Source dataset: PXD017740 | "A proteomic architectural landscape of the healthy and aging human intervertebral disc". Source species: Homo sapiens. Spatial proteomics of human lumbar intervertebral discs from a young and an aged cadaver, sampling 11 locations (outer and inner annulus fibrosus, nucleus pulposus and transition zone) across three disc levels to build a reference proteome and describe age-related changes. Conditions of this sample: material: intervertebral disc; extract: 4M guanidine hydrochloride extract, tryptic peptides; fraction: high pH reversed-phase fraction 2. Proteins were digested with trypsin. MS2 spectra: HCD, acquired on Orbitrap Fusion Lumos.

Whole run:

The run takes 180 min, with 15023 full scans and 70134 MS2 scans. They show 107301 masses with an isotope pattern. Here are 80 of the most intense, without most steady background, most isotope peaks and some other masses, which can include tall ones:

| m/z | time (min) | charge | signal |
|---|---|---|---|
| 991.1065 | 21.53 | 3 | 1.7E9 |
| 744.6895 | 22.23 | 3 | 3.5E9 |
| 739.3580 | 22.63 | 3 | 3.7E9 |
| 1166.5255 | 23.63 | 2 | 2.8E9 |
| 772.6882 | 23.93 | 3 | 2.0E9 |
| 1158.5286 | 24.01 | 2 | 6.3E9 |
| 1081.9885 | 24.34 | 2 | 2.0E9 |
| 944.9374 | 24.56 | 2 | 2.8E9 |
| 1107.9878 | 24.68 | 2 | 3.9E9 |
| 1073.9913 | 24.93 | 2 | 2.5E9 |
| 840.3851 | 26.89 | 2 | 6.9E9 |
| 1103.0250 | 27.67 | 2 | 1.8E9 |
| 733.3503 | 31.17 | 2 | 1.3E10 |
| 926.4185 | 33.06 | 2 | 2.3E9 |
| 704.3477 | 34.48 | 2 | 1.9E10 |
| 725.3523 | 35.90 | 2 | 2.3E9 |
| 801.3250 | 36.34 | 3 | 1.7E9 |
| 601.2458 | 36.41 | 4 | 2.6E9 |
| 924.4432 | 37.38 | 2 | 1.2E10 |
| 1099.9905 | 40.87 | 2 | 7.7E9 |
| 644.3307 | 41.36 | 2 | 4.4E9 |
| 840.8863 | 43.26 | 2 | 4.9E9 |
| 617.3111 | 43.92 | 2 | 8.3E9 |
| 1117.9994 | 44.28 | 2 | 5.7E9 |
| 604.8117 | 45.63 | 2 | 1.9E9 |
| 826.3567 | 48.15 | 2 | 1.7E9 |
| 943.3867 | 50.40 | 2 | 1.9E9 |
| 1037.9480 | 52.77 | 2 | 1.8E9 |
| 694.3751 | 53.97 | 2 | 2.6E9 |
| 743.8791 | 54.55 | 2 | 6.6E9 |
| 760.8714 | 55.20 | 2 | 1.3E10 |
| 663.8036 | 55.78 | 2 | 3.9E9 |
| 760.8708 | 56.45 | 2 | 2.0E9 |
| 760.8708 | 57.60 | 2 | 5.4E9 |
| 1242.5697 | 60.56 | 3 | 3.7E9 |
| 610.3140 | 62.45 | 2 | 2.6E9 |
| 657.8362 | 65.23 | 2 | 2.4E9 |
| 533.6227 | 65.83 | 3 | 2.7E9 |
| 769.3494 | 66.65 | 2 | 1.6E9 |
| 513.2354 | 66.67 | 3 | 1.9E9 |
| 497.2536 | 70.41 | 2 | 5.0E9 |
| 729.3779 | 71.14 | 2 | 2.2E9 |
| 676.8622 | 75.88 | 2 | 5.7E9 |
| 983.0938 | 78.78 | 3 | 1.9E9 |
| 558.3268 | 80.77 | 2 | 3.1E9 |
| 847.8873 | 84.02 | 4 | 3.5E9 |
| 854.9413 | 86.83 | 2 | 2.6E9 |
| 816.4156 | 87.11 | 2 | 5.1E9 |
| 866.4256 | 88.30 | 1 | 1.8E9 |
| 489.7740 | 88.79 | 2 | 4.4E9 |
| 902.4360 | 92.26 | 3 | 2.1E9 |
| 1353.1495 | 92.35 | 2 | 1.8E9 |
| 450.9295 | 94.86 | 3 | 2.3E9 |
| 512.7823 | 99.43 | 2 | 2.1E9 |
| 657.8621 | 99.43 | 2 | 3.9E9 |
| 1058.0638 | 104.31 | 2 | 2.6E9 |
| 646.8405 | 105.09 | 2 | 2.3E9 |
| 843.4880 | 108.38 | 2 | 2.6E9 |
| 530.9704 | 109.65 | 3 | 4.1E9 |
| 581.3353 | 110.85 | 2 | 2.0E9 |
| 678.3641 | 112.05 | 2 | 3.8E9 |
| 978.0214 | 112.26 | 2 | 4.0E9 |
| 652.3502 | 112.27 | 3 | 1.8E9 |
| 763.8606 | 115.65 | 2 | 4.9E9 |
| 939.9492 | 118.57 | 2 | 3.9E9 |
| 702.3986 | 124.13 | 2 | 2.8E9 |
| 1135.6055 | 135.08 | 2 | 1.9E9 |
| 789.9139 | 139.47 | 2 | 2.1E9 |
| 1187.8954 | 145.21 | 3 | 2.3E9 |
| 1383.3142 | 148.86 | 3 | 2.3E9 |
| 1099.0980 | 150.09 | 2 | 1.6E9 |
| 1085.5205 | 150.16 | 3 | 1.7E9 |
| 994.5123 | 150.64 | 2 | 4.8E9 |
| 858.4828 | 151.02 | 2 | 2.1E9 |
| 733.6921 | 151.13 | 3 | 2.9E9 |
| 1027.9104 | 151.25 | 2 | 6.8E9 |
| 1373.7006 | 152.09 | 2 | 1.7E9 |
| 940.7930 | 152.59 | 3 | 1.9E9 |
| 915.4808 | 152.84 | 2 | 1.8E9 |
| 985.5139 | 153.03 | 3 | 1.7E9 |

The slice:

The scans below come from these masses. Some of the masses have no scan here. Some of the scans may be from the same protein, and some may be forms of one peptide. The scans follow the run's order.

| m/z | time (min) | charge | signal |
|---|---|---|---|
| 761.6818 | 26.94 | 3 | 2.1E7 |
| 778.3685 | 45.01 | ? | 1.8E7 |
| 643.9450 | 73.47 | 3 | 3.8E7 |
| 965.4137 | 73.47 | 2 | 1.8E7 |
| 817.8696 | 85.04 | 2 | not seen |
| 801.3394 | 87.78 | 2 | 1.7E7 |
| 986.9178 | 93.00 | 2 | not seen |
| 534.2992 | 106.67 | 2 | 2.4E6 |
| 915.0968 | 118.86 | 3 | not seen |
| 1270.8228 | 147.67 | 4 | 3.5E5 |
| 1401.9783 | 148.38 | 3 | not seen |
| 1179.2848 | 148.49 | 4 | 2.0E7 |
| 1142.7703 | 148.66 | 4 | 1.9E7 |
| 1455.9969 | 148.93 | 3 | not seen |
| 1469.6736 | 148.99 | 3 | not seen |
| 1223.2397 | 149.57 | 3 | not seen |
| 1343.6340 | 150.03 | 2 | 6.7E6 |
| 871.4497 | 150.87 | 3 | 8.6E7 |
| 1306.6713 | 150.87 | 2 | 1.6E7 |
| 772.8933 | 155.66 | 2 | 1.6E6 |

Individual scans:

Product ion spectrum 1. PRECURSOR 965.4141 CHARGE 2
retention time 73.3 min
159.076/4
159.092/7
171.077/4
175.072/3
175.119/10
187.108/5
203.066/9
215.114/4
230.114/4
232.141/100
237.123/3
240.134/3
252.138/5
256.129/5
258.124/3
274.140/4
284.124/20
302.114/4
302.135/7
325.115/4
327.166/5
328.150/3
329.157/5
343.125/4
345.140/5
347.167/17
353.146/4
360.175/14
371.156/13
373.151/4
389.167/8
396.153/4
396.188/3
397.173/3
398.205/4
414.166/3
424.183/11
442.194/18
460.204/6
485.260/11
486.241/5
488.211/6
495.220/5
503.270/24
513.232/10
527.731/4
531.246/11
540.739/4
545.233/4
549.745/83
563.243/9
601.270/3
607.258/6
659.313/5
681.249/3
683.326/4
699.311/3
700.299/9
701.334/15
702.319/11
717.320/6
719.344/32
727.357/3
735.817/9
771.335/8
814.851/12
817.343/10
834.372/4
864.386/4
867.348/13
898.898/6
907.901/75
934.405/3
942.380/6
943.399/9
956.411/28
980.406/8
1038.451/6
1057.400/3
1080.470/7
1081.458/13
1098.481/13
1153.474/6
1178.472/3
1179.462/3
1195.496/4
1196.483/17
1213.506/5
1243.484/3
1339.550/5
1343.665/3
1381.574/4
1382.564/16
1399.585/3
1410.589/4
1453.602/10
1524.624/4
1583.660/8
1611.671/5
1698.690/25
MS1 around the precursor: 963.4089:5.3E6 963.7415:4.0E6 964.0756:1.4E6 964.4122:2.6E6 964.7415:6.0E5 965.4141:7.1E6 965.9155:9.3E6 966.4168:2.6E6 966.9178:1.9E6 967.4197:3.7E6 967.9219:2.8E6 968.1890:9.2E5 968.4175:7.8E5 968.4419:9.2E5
Ion assignments:
175.119 y1+ +R
232.141 y2+ +G
347.167 y3+ +D
503.270 y4+ +R
719.344 y6+ +TD
834.372 y7+ +D
1098.481 y9+ +TY
549.745 y9++
1213.506 y10+ +D
607.258 y10++
1399.585 y11+ +W
700.299 y11++
735.817 y12++ +A
771.335 y13++ +A
814.851 y14++ +S
864.386 y15++ +V
907.901 y16++ +S
203.066 b2+ +DS
302.135 b3+ +V
389.167 b4+ +S
460.204 b5+ +A
531.246 b6+ +A
717.320 b7+ +W
1583.660 b14+
1698.690 b15+ +D
215.114 y2-NH3+
329.157 y3-H2O+
485.260 y4-H2O+
486.241 y4-NH3+
601.270 y5-NH3+
701.334 y6-H2O+
702.319 y6-NH3+
817.343 y7-NH3+
980.406 y8-NH3+
1080.470 y9-H2O+
1081.458 y9-NH3+
540.739 y9-H2O++
1195.496 y10-H2O+
1196.483 y10-NH3+
1381.574 y11-H2O+
1382.564 y11-NH3+
1453.602 y12-NH3+
1524.624 y13-NH3+
1611.671 y14-NH3+
898.898 y16-H2O++
284.124 b3-H2O+
371.156 b4-H2O+
442.194 b5-H2O+
513.232 b6-H2O+
699.311 b7-H2O+
175.072 a2+
274.140 a3+
956.411 p-H2O++
159.076 internal-SA
187.108 internal-SV
230.114 internal-SAA
258.124 internal-AW
302.114 internal-WD
373.151 internal-AWD
488.211 internal-DTDR
159.092 immonium W
Sequence: DSVSAAWDTYDTDRDGR
How sure: confident
From: Reticulocalbin-3 (RCN3, Q96D15)

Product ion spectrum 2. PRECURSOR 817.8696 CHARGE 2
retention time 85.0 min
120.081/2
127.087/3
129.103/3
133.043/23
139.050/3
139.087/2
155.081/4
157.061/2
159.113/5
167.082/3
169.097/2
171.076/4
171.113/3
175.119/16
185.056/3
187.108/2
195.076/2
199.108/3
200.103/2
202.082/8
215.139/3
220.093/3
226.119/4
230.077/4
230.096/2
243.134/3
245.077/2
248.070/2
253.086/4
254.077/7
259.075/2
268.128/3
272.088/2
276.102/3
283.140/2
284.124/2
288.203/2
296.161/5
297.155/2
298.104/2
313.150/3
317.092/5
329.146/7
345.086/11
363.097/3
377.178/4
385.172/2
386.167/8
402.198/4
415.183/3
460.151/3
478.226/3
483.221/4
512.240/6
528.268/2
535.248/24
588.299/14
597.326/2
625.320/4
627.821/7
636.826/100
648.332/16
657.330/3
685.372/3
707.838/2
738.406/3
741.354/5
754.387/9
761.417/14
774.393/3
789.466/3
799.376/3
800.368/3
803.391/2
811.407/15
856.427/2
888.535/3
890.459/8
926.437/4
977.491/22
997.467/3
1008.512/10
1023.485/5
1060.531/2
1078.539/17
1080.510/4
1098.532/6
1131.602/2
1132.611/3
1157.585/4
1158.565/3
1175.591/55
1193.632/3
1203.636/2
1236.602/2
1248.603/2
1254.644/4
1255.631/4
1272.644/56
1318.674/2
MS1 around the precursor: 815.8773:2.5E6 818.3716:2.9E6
Ion assignments:
175.119 y1+ +R
377.178 y3+ +SD
478.226 y4+ +T
535.248 y5+ +G
648.332 y6+ +L
761.417 y7+ +L
890.459 y8+ +E
977.491 y9+ +S
1078.539 y10+ +T
1175.591 y11+ +P
588.299 y11++
1272.644 y12+ +P
636.826 y12++
363.097 b3+ +N[Deamidated]SC[Carbamidomethyl]
460.151 b4+ +P
1060.531 y10-H2O+
1157.585 y11-H2O+
1158.565 y11-NH3+
1254.644 y12-H2O+
627.821 y12-H2O++
707.838 y13-H2O++
185.056 b2-H2O+
345.086 b3-H2O+
171.113 internal-LG
199.108 internal-PT
215.139 internal-EL-CO
243.134 internal-EL
248.070 internal-SC[Carbamidomethyl]
296.161 internal-PPT
415.183 internal-PTSE
528.268 internal-PTSEL
625.320 internal-PPTSEL
133.043 immonium C(cam)
Sequence: N[Deamidated]SC[Carbamidomethyl]PPTSELLGTSDR
How sure: confident
From: Glutathione peroxidase 3 (GPX3, P22352)

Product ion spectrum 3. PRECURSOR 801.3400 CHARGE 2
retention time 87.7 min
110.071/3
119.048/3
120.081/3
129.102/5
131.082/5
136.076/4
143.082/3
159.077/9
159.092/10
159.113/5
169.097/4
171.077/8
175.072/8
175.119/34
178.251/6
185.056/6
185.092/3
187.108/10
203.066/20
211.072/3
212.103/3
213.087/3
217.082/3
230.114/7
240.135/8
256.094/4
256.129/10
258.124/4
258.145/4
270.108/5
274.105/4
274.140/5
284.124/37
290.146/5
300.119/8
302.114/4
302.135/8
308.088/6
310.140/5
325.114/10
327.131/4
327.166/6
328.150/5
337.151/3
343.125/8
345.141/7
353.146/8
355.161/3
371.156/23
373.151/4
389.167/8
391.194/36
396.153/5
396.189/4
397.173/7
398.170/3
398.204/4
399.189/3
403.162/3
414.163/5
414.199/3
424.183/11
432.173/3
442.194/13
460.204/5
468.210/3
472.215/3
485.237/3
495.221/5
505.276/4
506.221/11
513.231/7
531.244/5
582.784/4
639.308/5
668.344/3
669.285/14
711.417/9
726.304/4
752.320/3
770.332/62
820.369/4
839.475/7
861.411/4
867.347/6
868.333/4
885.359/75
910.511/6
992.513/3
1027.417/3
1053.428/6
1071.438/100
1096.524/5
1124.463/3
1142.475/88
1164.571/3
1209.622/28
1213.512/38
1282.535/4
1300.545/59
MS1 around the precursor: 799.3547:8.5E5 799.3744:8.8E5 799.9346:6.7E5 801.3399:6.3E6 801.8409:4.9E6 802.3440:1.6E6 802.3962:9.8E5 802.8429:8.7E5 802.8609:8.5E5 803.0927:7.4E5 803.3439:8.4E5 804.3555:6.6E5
Against scan 1, the neutral mass is about 328.15 Da lighter. The peaks in common include scan 1's b2+, b3+, b4+, b5+, b6+ and y1+. Moved by the same mass: that scan's y6+ to 391.194 (y3+ here), y7+ to 506.221 (y4+ here), y9+ to 770.332 (y6+ here), y10+ to 885.359 (y7+ here), y11+ to 1071.438 (y8+ here).
Ion assignments:
175.119 y1+ +R
290.146 y2+ +D
391.194 y3+ +T
506.221 y4+ +D
669.285 y5+ +Y
770.332 y6+ +T
885.359 y7+ +D
1071.438 y8+ +W
1142.475 y9+ +A
1213.512 y10+ +A
1300.545 y11+ +S
203.066 b2+ +DS
302.135 b3+ +V
389.167 b4+ +S
460.204 b5+ +A
531.244 b6+ +A
752.320 y6-H2O+
867.347 y7-H2O+
868.333 y7-NH3+
1053.428 y8-H2O+
1124.463 y9-H2O+
1282.535 y11-H2O+
185.056 b2-H2O+
284.124 b3-H2O+
371.156 b4-H2O+
442.194 b5-H2O+
513.231 b6-H2O+
175.072 a2+
274.140 a3+
131.082 internal-SA-CO
143.082 internal-AA
159.077 internal-SA
159.113 internal-SV-CO
169.097 internal-SV-H2O
187.108 internal-SV
212.103 internal-SAA-H2O
217.082 internal-DT
230.114 internal-SAA
240.135 internal-VSA-H2O
258.124 internal-AW
258.145 internal-VSA
302.114 internal-WD
373.151 internal-AWD
403.162 internal-WDT
136.076 immonium Y
159.092 immonium W
Sequence: DSVSAAWDTYDTDR
How sure: confident
From: Reticulocalbin-3 (RCN3, Q96D15)

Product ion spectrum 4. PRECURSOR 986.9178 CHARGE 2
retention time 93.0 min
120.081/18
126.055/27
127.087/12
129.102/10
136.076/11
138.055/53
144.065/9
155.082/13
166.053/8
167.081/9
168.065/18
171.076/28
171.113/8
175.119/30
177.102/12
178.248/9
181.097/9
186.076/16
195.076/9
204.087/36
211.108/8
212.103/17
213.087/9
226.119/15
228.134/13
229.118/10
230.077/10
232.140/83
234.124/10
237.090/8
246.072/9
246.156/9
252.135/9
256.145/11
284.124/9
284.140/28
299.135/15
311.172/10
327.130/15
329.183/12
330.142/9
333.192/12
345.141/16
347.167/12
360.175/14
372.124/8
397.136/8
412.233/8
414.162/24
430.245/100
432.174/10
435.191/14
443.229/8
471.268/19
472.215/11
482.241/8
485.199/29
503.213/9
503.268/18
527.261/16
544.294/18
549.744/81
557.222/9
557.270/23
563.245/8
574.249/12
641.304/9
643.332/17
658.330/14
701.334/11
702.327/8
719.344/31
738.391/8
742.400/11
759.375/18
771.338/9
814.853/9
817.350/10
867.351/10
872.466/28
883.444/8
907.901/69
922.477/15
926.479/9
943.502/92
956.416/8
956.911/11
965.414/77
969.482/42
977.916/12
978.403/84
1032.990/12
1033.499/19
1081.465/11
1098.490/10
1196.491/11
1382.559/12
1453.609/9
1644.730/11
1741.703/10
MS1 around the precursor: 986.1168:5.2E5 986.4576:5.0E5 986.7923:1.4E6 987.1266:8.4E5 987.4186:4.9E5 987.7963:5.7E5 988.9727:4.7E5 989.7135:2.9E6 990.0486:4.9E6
Compared with scan 1, this peptide measures about 43.01 Da heavier. The peaks in common include scan 1's y3+, y4+, y6+, y9+, y9++, y13++, y14++ and y16++. Moved by the same mass: that scan's b2+ to 246.072, b3+ to 345.141, b4+ to 432.174, b5+ to 503.213, b6+ to 574.249.
Ion assignments:
175.119 y1+ +R
232.140 y2+ +G
347.167 y3+ +D
503.268 y4+ +R
719.344 y6+ +TD
1098.490 y9+ +TYD
549.744 y9++
771.338 y13++
814.853 y14++ +S
907.901 y16++ +SV
246.072 b2+ +[Carbamyl]-DS
345.141 b3+ +V
432.174 b4+ +S
503.213 b5+ +A
574.249 b6+ +A
1741.703 b15+
330.142 y3-NH3+
701.334 y6-H2O+
817.350 y7-NH3+
1081.465 y9-NH3+
1196.491 y10-NH3+
1382.559 y11-NH3+
1453.609 y12-NH3+
327.130 b3-H2O+
414.162 b4-H2O+
485.199 b5-H2O+
977.916 p-H2O++
978.403 p-NH3++
329.183 internal-VSAA
136.076 immonium Y
Sequence: [Carbamyl]-DSVSAAWDTYDTDRDGR
How sure: fairly confident
From: Reticulocalbin-3 (RCN3, Q96D15)

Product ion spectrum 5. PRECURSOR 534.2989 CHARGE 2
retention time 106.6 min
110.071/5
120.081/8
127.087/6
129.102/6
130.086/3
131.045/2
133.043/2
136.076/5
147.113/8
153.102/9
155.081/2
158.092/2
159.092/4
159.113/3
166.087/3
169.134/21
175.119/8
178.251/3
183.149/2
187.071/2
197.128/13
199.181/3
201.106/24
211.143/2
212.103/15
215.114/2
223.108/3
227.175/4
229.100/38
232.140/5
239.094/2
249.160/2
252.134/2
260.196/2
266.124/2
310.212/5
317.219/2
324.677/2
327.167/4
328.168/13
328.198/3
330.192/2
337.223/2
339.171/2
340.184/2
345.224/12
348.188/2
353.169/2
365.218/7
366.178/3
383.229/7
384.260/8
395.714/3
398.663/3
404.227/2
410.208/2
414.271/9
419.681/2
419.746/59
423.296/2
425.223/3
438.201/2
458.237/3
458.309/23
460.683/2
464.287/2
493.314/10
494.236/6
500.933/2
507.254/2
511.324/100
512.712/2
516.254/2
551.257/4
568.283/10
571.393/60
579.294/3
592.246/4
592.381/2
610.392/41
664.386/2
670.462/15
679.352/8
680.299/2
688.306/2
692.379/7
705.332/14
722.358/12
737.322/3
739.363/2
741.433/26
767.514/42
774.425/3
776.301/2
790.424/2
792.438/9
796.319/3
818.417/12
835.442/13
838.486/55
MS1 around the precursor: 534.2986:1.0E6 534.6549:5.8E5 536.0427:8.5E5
Ion assignments:
147.113 y1+ +K
260.196 y2+ +I
317.219 y3+ +G
414.271 y4+ +P
511.324 y5+ +P
610.392 y6+ +V
741.433 y7+ +M
838.486 y8+ +P
419.746 y8++
131.045 b1+ +[Carbamyl]-S
327.167 b3+ +VP
129.102 y1-H2O+
130.086 y1-NH3+
212.103 b2-H2O+
252.134 internal-PPG
328.168 internal-VPM
365.218 internal-PPGI
425.223 internal-PMVP
579.294 internal-PMVPPG
Sequence: [Carbamyl]-SVPMVPPGIK
How sure: fairly confident
From: Lumican (LUM, P51884)

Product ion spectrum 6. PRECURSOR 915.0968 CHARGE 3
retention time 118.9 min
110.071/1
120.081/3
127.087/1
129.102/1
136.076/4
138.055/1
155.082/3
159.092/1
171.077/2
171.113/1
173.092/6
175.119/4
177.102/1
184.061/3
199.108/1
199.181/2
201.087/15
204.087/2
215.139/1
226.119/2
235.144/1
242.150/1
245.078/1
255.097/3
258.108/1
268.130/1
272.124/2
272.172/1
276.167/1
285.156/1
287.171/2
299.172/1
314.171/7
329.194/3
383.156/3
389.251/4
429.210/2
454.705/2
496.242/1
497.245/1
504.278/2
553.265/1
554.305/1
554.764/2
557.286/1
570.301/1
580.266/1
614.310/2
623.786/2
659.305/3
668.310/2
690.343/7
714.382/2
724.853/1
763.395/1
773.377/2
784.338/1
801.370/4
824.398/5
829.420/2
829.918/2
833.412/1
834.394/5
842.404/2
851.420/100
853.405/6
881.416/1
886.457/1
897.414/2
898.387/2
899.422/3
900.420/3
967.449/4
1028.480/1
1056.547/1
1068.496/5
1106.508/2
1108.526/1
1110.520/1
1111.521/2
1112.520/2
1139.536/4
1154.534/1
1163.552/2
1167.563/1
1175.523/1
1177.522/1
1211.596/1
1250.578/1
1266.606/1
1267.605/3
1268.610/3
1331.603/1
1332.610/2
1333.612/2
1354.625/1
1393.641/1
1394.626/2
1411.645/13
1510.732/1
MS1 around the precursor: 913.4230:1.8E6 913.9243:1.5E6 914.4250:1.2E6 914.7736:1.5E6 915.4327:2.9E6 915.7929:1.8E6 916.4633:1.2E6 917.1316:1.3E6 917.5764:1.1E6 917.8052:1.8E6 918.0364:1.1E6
Ion assignments:
175.119 y1+ +R
276.167 y2+ +T
389.251 y3+ +L
504.278 y4+ +D
690.343 y6+ +GE
853.405 y7+ +Y
967.449 y8+ +N
1068.496 y9+ +T
1139.536 y10+ +A
1267.605 y11+ +Q
1354.625 y12+ +S
1411.645 y13+ +G
201.087 b2+ +AE
314.171 b3+ +I
1250.578 y11-NH3+
1393.641 y13-H2O+
1394.626 y13-NH3+
881.416 b8-NH3+
173.092 a2+
285.156 internal-LGN
120.081 immonium F
136.076 immonium Y
159.092 immonium W
1268.610 y11+ isotope
Sequence: AEILGNWNM[Carbamidomethyl]FVGSQATNYGEDLTR
How sure: doubtful
From: Reticulocalbin-3 (RCN3, Q96D15), if the peptide is right

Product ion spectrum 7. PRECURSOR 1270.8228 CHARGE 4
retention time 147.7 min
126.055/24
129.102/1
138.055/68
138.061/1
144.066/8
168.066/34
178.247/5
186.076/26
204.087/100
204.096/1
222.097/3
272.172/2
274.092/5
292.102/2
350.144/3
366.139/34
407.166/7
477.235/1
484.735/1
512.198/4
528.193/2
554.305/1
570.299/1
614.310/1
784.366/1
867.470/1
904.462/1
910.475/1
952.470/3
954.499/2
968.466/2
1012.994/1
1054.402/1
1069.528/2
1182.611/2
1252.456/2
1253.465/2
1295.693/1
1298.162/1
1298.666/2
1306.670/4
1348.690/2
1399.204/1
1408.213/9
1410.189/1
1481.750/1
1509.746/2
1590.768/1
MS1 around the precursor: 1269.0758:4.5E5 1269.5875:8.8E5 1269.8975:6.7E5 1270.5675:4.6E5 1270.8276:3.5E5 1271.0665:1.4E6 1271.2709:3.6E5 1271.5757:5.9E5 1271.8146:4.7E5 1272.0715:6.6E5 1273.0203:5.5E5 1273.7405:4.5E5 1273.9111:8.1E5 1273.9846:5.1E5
Ion assignments:
477.235 y4+
954.499 y8+
1069.528 y9+ +D
1182.611 y10+ +L
1295.693 y11+ +I
129.102 y1-H2O+
138.055 oxonium HexNAc fragment
144.066 oxonium HexNAc fragment
168.066 oxonium HexNAc-2H2O
186.076 oxonium HexNAc-H2O
204.087 oxonium HexNAc
274.092 oxonium NeuAc-H2O
292.102 oxonium NeuAc
366.139 oxonium HexHexNAc
512.198 oxonium HexHexNAcFuc
528.193 oxonium Hex2HexNAc
1306.670 Y0++
1408.213 Y1++
1509.746 Y2++
1590.768 Y3++
Sequence: AFEN[Glycan:HexNAc6Hex5Fuc1NeuAc1]VTDLQWLILDHNLLENSK as its M+2 isotope
How sure: fairly confident
From: Lumican (LUM, P51884)

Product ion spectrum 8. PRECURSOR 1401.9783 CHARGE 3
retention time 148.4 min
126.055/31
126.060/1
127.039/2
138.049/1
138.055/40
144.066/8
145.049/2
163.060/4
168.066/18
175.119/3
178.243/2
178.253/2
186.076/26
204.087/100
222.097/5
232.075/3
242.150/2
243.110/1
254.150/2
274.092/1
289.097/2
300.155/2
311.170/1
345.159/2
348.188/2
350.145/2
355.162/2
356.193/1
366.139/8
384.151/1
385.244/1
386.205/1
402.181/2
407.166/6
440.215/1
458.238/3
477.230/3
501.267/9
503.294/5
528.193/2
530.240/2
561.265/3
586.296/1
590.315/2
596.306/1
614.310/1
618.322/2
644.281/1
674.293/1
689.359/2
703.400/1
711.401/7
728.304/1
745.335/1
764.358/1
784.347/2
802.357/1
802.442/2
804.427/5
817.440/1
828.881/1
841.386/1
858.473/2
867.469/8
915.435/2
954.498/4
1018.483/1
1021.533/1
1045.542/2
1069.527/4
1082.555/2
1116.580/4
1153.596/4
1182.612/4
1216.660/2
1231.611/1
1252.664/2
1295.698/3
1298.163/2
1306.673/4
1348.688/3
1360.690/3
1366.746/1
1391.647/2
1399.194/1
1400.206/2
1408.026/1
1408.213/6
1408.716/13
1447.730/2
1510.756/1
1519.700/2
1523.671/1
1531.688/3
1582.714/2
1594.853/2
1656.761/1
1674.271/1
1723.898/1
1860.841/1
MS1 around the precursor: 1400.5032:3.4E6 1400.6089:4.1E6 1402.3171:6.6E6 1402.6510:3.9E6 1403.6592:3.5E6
Ion assignments:
348.188 y3+ +NSK
477.230 y4+ +E
590.315 y5+ +L
703.400 y6+ +L
817.440 y7+ +N
954.498 y8+ +H
1069.527 y9+ +D
1182.612 y10+ +L
1295.698 y11+ +I
1594.853 y13+ +WL
561.265 b5+
1018.483 b9+
138.055 oxonium HexNAc fragment
144.066 oxonium HexNAc fragment
168.066 oxonium HexNAc-2H2O
186.076 oxonium HexNAc-H2O
204.087 oxonium HexNAc
366.139 oxonium HexHexNAc
528.193 oxonium Hex2HexNAc
1306.673 Y0++
1408.213 Y1++
242.150 internal-LQ
1408.716 Y1++ isotope
Sequence: AFENVTDLQWLILDHNLLENSK, glycosylated (about 1591 Da of glycan, composition uncertain), taking the precursor as the M+1 isotope peak
How sure: fairly confident
From: Lumican (LUM, P51884)

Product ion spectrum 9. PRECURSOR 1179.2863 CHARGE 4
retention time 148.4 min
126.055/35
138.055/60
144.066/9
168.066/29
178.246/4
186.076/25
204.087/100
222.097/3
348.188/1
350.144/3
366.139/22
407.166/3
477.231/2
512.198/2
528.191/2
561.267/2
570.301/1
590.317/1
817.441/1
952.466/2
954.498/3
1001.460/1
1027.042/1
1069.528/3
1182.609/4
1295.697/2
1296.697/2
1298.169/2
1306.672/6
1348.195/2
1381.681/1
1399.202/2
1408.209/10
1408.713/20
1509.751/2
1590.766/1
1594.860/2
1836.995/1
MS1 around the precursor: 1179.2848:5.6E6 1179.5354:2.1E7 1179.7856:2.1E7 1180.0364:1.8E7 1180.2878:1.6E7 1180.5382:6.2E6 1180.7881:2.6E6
Ion assignments:
348.188 y3+ +NSK
477.231 y4+ +E
590.317 y5+ +L
817.441 y7+ +NL
954.498 y8+ +H
1069.528 y9+ +D
1182.609 y10+ +L
1295.697 y11+ +I
1594.860 y13+ +WL
561.267 b5+
1001.460 b9-NH3+
138.055 oxonium HexNAc fragment
144.066 oxonium HexNAc fragment
168.066 oxonium HexNAc-2H2O
186.076 oxonium HexNAc-H2O
204.087 oxonium HexNAc
366.139 oxonium HexHexNAc
512.198 oxonium HexHexNAcFuc
528.191 oxonium Hex2HexNAc
1306.672 Y0++
1408.209 Y1++
1509.751 Y2++
1590.766 Y3++
1296.697 y11+ isotope
1408.713 Y1++ isotope
Sequence: AFENVTDLQWLILDHNLLENSK plus an N-glycan near 2102 Da; its composition is open
How sure: fairly confident
From: Lumican (LUM, P51884)

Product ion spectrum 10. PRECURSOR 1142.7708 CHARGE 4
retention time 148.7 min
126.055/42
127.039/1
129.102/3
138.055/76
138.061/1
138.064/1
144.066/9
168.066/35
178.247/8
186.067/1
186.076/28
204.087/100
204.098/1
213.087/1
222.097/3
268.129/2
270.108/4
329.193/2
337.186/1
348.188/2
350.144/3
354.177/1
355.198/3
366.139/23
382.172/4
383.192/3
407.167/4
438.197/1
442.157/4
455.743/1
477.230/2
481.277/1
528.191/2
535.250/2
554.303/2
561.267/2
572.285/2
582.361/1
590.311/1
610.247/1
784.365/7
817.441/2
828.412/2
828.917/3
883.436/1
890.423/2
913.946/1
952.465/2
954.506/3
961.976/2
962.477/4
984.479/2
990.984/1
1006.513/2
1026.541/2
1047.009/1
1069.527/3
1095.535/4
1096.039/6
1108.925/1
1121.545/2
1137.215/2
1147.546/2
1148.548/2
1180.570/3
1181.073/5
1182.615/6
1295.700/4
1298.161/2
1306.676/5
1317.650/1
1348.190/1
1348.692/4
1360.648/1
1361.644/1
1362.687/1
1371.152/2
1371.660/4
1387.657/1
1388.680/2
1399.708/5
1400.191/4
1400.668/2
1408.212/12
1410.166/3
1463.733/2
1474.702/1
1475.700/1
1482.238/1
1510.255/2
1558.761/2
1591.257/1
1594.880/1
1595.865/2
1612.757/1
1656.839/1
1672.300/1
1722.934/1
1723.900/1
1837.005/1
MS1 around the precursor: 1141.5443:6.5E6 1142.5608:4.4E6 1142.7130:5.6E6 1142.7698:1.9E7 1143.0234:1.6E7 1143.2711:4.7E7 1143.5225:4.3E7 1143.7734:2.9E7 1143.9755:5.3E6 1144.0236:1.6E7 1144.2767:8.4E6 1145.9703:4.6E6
Ion assignments:
348.188 y3+ +NSK
477.230 y4+ +E
590.311 y5+ +L
817.441 y7+ +NL
954.506 y8+ +H
1069.527 y9+ +D
1182.615 y10+ +L
1295.700 y11+ +I
1594.880 y13+ +WL
1722.934 y14+ +Q
1026.541 y17++ +TDL
561.267 b5+
890.423 b8+ +TDL
1317.650 b11+ +QWL
129.102 y1-H2O+
138.055 oxonium HexNAc fragment
144.066 oxonium HexNAc fragment
168.066 oxonium HexNAc-2H2O
186.076 oxonium HexNAc-H2O
204.087 oxonium HexNAc
366.139 oxonium HexHexNAc
528.191 oxonium Hex2HexNAc
1306.676 Y0++
1408.212 Y1++
Sequence: AFENVTDLQWLILDHNLLENSK plus an N-glycan near 1956 Da; its composition is open
How sure: fairly confident
From: Lumican (LUM, P51884)

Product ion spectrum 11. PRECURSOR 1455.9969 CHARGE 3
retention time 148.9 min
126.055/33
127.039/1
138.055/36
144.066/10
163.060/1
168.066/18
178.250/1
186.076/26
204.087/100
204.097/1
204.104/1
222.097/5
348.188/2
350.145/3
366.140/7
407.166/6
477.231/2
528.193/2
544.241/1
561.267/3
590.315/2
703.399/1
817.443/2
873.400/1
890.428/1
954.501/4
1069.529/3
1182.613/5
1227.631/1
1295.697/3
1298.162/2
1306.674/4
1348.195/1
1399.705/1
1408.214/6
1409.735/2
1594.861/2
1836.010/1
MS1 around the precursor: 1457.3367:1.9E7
Ion assignments:
348.188 y3+ +NSK
477.231 y4+ +E
590.315 y5+ +L
703.399 y6+ +L
817.443 y7+ +N
954.501 y8+ +H
1069.529 y9+ +D
1182.613 y10+ +L
1295.697 y11+ +I
1594.861 y13+ +WL
1836.010 y15+ +LQ
561.267 b5+
890.428 b8+ +TDL
544.241 b5-NH3+
873.400 b8-NH3+
138.055 oxonium HexNAc fragment
144.066 oxonium HexNAc fragment
168.066 oxonium HexNAc-2H2O
186.076 oxonium HexNAc-H2O
204.087 oxonium HexNAc
366.140 oxonium HexHexNAc
528.193 oxonium Hex2HexNAc
1306.674 Y0++
1408.214 Y1++
Sequence: AFENVTDLQWLILDHNLLENSK plus an N-glycan near 1753 Da; its composition is open, taking the precursor as the M+1 isotope peak
How sure: fairly confident
From: Lumican (LUM, P51884)

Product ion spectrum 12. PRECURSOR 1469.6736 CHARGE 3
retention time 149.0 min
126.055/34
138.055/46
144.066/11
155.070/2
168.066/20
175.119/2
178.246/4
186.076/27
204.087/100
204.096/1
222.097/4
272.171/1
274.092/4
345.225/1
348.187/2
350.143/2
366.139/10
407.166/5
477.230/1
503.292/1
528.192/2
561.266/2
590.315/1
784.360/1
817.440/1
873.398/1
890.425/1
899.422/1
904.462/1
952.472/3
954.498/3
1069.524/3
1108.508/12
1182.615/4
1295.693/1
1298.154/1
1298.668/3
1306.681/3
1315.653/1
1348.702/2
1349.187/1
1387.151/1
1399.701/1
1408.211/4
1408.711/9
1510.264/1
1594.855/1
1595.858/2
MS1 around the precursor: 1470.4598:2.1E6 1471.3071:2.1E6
Ion assignments:
348.187 y3+ +NSK
477.230 y4+ +E
590.315 y5+ +L
817.440 y7+ +NL
954.498 y8+ +H
1069.524 y9+ +D
1182.615 y10+ +L
1295.693 y11+ +I
1594.855 y13+ +WL
561.266 b5+
890.425 b8+ +TDL
873.398 b8-NH3+
138.055 oxonium HexNAc fragment
144.066 oxonium HexNAc fragment
168.066 oxonium HexNAc-2H2O
186.076 oxonium HexNAc-H2O
204.087 oxonium HexNAc
366.139 oxonium HexHexNAc
528.192 oxonium Hex2HexNAc
1306.681 Y0++
1408.211 Y1++
1408.711 Y1++ isotope
1595.858 y13+ isotope
Sequence: AFENVTDLQWLILDHNLLENSK, glycosylated (about 1794 Da of glycan, composition uncertain), taking the precursor as the M+1 isotope peak
How sure: fairly confident
From: Lumican (LUM, P51884)

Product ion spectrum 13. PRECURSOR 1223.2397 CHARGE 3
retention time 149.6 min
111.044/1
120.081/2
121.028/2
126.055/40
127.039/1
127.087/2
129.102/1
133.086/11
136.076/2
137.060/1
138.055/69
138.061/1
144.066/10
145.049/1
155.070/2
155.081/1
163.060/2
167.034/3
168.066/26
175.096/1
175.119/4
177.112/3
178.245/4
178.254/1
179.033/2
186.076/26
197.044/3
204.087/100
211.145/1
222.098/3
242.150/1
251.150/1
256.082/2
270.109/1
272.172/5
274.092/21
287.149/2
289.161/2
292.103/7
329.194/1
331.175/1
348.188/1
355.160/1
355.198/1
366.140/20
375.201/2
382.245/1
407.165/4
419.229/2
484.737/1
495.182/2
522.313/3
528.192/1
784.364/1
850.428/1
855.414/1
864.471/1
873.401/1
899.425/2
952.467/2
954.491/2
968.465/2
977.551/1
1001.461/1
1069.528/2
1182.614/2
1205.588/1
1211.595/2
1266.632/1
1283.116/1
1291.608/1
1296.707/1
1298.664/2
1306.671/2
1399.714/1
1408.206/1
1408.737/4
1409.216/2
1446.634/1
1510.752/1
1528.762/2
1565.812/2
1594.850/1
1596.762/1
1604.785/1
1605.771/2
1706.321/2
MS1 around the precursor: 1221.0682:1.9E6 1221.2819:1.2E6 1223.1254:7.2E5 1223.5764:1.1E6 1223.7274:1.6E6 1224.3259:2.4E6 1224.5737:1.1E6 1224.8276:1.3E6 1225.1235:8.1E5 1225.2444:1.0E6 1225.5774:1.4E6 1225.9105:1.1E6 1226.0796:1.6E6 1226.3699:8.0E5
Ion assignments:
348.188 y3+ +NSK
954.491 y8+
1069.528 y9+ +D
1182.614 y10+ +L
1594.850 y13+ +WLI
129.102 y1-H2O+
287.149 y5-NH3++
873.401 b8-NH3+
1001.461 b9-NH3+
138.055 oxonium HexNAc fragment
144.066 oxonium HexNAc fragment
168.066 oxonium HexNAc-2H2O
186.076 oxonium HexNAc-H2O
204.087 oxonium HexNAc
366.140 oxonium HexHexNAc
528.192 oxonium Hex2HexNAc
1306.671 Y0++
1408.206 Y1++
242.150 internal-LQ
120.081 immonium F
Sequence: AFENVTDLQWLILDHNLLENSK with an N-glycan of about 1054 Da, composition not settled, taking the precursor as the M+1 isotope peak
How sure: fairly confident
From: Lumican (LUM, P51884)

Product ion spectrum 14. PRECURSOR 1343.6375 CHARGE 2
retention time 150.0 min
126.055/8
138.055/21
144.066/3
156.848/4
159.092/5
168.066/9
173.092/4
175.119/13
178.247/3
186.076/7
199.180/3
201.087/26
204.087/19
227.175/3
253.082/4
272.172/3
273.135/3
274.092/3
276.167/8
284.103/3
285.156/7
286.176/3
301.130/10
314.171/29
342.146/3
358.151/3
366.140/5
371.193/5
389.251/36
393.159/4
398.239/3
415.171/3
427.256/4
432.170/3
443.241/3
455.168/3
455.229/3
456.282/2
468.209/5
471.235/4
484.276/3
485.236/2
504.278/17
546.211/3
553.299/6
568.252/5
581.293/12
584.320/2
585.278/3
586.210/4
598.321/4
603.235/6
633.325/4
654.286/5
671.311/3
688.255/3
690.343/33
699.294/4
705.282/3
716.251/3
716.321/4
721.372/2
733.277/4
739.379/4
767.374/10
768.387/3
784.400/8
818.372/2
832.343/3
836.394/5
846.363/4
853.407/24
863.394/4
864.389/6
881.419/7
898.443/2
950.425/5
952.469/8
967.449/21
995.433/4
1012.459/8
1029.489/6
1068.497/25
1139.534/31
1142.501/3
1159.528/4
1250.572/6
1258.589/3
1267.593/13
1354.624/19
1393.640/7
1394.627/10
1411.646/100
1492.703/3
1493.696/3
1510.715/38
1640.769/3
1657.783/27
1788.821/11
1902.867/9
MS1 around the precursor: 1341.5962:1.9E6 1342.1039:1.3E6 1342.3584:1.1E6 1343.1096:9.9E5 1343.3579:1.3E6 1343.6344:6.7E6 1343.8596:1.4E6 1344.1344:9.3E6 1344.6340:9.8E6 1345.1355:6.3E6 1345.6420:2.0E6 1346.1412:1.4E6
Ion assignments:
175.119 y1+ +R
276.167 y2+ +T
389.251 y3+ +L
504.278 y4+ +D
633.325 y5+ +E
690.343 y6+ +G
853.407 y7+ +Y
967.449 y8+ +N
1068.497 y9+ +T
1139.534 y10+ +A
1267.593 y11+ +Q
1354.624 y12+ +S
1411.646 y13+ +G
1510.715 y14+ +V
1657.783 y15+ +F
1788.821 y16+ +M
1902.867 y17+ +N
201.087 b2+ +AE
314.171 b3+ +I
427.256 b4+ +L
484.276 b5+ +G
598.321 b6+ +N
784.400 b7+ +W
898.443 b8+ +N
1029.489 b9+ +M
950.425 y8-NH3+
1250.572 y11-NH3+
1393.640 y13-H2O+
1394.627 y13-NH3+
1492.703 y14-H2O+
1493.696 y14-NH3+
1640.769 y15-NH3+
581.293 b6-NH3+
767.374 b7-NH3+
881.419 b8-NH3+
1012.459 b9-NH3+
1159.528 b10-NH3+
1258.589 b11-NH3+
173.092 a2+
286.176 a3+
456.282 a5+
199.180 internal-IL-CO
227.175 internal-IL
273.135 internal-NW-CO
285.156 internal-LGN
301.130 internal-NW
358.151 internal-GNW
393.159 internal-NMF
398.239 internal-ILGN
415.171 internal-NWN
432.170 internal-WNM
471.235 internal-LGNW
546.211 internal-NWNM
159.092 immonium W
Sequence: AEILGNWNMFVGSQATNYGEDLTR
How sure: confident
From: Reticulocalbin-3 (RCN3, Q96D15)

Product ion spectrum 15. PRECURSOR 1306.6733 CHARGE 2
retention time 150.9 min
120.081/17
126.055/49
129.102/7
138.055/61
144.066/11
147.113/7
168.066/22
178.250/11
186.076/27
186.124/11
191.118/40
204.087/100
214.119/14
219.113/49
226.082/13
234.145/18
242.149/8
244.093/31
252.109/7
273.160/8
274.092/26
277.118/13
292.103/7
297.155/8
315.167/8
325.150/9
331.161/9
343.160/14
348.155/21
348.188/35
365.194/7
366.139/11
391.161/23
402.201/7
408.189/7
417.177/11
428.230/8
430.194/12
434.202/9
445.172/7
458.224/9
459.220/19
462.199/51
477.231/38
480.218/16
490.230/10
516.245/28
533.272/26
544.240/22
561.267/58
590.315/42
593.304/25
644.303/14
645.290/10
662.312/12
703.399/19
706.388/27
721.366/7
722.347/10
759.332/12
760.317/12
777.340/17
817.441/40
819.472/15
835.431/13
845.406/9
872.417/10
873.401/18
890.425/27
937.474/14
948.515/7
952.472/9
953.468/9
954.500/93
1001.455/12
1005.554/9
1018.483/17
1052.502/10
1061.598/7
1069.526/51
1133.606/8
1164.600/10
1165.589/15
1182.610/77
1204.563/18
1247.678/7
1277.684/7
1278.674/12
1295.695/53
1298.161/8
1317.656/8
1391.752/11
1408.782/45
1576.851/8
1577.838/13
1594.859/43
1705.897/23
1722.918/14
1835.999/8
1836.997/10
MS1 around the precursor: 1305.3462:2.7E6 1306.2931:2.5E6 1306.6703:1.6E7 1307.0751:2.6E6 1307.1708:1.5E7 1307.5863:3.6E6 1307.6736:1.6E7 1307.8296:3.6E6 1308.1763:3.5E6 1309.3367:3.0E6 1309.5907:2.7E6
Ion assignments:
147.113 y1+ +K
234.145 y2+ +S
348.188 y3+ +N
477.231 y4+ +E
590.315 y5+ +L
703.399 y6+ +L
817.441 y7+ +N
954.500 y8+ +H
1069.526 y9+ +D
1182.610 y10+ +L
1295.695 y11+ +I
1408.782 y12+ +L
1594.859 y13+ +W
1722.918 y14+ +Q
1835.999 y15+ +L
219.113 b2+ +AF
348.155 b3+ +E
462.199 b4+ +N
561.267 b5+ +V
662.312 b6+ +T
777.340 b7+ +D
890.425 b8+ +L
1018.483 b9+ +Q
1204.563 b10+ +W
1317.656 b11+ +L
129.102 y1-H2O+
331.161 y3-NH3+
459.220 y4-H2O+
937.474 y8-NH3+
1052.502 y9-NH3+
1164.600 y10-H2O+
1165.589 y10-NH3+
1277.684 y11-H2O+
1278.674 y11-NH3+
1391.752 y12-NH3+
1576.851 y13-H2O+
1577.838 y13-NH3+
1705.897 y14-NH3+
445.172 b4-NH3+
544.240 b5-NH3+
644.303 b6-H2O+
645.290 b6-NH3+
759.332 b7-H2O+
760.317 b7-NH3+
872.417 b8-H2O+
873.401 b8-NH3+
1001.455 b9-NH3+
191.118 a2+
434.202 a4+
533.272 a5+
1298.161 p-NH3++
186.124 internal-NV-CO
214.119 internal-NV
226.082 internal-EN-H2O
242.149 internal-LQ
244.093 internal-EN
252.109 internal-HN
277.118 internal-FE
297.155 internal-NVT-H2O
315.167 internal-NVT
325.150 internal-ENV-H2O
343.160 internal-ENV
365.194 internal-HNL
391.161 internal-FEN
428.230 internal-LQW
430.194 internal-NVTD
458.224 internal-TDLQ
480.218 internal-LDHN
490.230 internal-FENV
120.081 immonium F
1836.997 y15+ isotope
Sequence: AFENVTDLQWLILDHNLLENSK
How sure: confident
From: Lumican (LUM, P51884)

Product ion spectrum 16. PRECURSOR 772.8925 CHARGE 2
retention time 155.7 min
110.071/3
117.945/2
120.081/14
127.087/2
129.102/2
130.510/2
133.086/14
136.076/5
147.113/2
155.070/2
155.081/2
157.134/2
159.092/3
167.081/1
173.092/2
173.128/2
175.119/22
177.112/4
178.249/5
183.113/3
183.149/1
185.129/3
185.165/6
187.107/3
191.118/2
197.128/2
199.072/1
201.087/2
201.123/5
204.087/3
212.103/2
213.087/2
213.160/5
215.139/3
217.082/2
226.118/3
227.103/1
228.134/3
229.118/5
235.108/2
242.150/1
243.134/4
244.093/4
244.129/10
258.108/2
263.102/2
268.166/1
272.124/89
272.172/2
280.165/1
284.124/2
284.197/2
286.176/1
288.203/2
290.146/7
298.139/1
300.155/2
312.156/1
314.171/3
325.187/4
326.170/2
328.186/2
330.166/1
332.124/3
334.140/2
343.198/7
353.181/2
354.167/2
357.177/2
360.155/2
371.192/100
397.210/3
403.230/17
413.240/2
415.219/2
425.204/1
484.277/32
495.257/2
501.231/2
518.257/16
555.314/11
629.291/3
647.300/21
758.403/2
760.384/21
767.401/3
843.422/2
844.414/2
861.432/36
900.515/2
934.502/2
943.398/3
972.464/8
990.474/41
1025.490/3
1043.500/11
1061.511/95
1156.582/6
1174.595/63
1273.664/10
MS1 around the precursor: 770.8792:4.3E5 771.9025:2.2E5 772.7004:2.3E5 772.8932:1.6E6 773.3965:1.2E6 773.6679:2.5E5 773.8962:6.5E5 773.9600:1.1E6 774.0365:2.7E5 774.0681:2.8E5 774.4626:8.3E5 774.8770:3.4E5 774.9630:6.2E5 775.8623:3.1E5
Ion assignments:
175.119 y1+ +R
290.146 y2+ +D
403.230 y3+ +L
518.257 y4+ +D
647.300 y5+ +E
760.384 y6+ +L
861.432 y7+ +T
990.474 y8+ +E
1061.511 y9+ +A
1174.595 y10+ +I
1273.664 y11+ +V
272.124 b2+ +[Carbamyl]-DI
371.192 b3+ +V
484.277 b4+ +I
555.314 b5+ +A
501.231 y4-NH3+
629.291 y5-H2O+
843.422 y7-H2O+
972.464 y8-H2O+
1043.500 y9-H2O+
1156.582 y10-H2O+
353.181 b3-H2O+
767.401 b7-H2O+
244.129 a2+
343.198 a3+
157.134 internal-IA-CO
173.092 internal-AE-CO
185.129 internal-IA
185.165 internal-IV-CO
197.128 internal-TL-H2O
201.087 internal-AE
201.123 internal-DL-CO
213.160 internal-IV
215.139 internal-TL
229.118 internal-DL
243.134 internal-LE
284.197 internal-VIA
314.171 internal-IAE
413.240 internal-VIAE
415.219 internal-IAET
Sequence: [Carbamyl]-DIVIAETLEDLDR
How sure: fairly confident
From: Reticulocalbin-3 (RCN3, Q96D15)

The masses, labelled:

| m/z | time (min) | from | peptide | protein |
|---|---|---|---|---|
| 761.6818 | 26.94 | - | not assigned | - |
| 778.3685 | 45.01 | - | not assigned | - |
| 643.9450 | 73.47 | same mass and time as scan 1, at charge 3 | DSVSAAWDTYDTDRDGR | RCN3 |
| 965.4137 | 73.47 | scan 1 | DSVSAAWDTYDTDRDGR | RCN3 |
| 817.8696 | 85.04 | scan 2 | N[Deamidated]SC[Carbamidomethyl]PPTSELLGTSDR | GPX3 |
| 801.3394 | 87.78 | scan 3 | DSVSAAWDTYDTDR | RCN3 |
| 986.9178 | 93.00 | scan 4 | [Carbamyl]-DSVSAAWDTYDTDRDGR | RCN3 |
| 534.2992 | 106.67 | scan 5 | [Carbamyl]-SVPMVPPGIK | LUM |
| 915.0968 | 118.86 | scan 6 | AEILGNWNM[Carbamidomethyl]FVGSQATNYGEDLTR (only a guess) | RCN3, if the peptide is right |
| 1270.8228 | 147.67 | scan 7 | AFEN[Glycan:HexNAc6Hex5Fuc1NeuAc1]VTDLQWLILDHNLLENSK as its M+2 isotope | LUM |
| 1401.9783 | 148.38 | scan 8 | AFENVTDLQWLILDHNLLENSK plus an N-glycan near 1591 Da; its composition is open, taking the precursor as the M+1 isotope peak | LUM |
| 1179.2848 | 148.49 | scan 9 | AFENVTDLQWLILDHNLLENSK carrying about 2102 Da of N-glycan of unsettled composition | LUM |
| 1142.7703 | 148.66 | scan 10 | AFENVTDLQWLILDHNLLENSK carrying about 1956 Da of N-glycan of unsettled composition | LUM |
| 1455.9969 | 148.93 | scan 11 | AFENVTDLQWLILDHNLLENSK plus an N-glycan near 1753 Da; its composition is open, taking the precursor as the M+1 isotope peak | LUM |
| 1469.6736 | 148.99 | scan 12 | AFENVTDLQWLILDHNLLENSK carrying about 1794 Da of N-glycan of unsettled composition, taking the precursor as the M+1 isotope peak | LUM |
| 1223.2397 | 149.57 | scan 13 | AFENVTDLQWLILDHNLLENSK, glycosylated (about 1054 Da of glycan, composition uncertain), taking the precursor as the M+1 isotope peak | LUM |
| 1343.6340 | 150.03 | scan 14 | AEILGNWNMFVGSQATNYGEDLTR | RCN3 |
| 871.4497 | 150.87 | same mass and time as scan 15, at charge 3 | AFENVTDLQWLILDHNLLENSK | LUM |
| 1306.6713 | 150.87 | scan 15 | AFENVTDLQWLILDHNLLENSK | LUM |
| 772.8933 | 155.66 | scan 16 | [Carbamyl]-DIVIAETLEDLDR | RCN3 |

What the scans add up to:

- Scans 1, 3, 4, 14 and 16: 4 peptides of Reticulocalbin-3 (RCN3, Q96D15). These scans cover residues 116-132, 202-214 and 300-323 of its 328 residues. Scan 6 may belong here too.
- Scans 5, 7, 8, 9, 10, 11, 12, 13 and 15: 2 peptides of Lumican (LUM, P51884). These scans cover residues 60-69 and 85-106 of its 338 residues.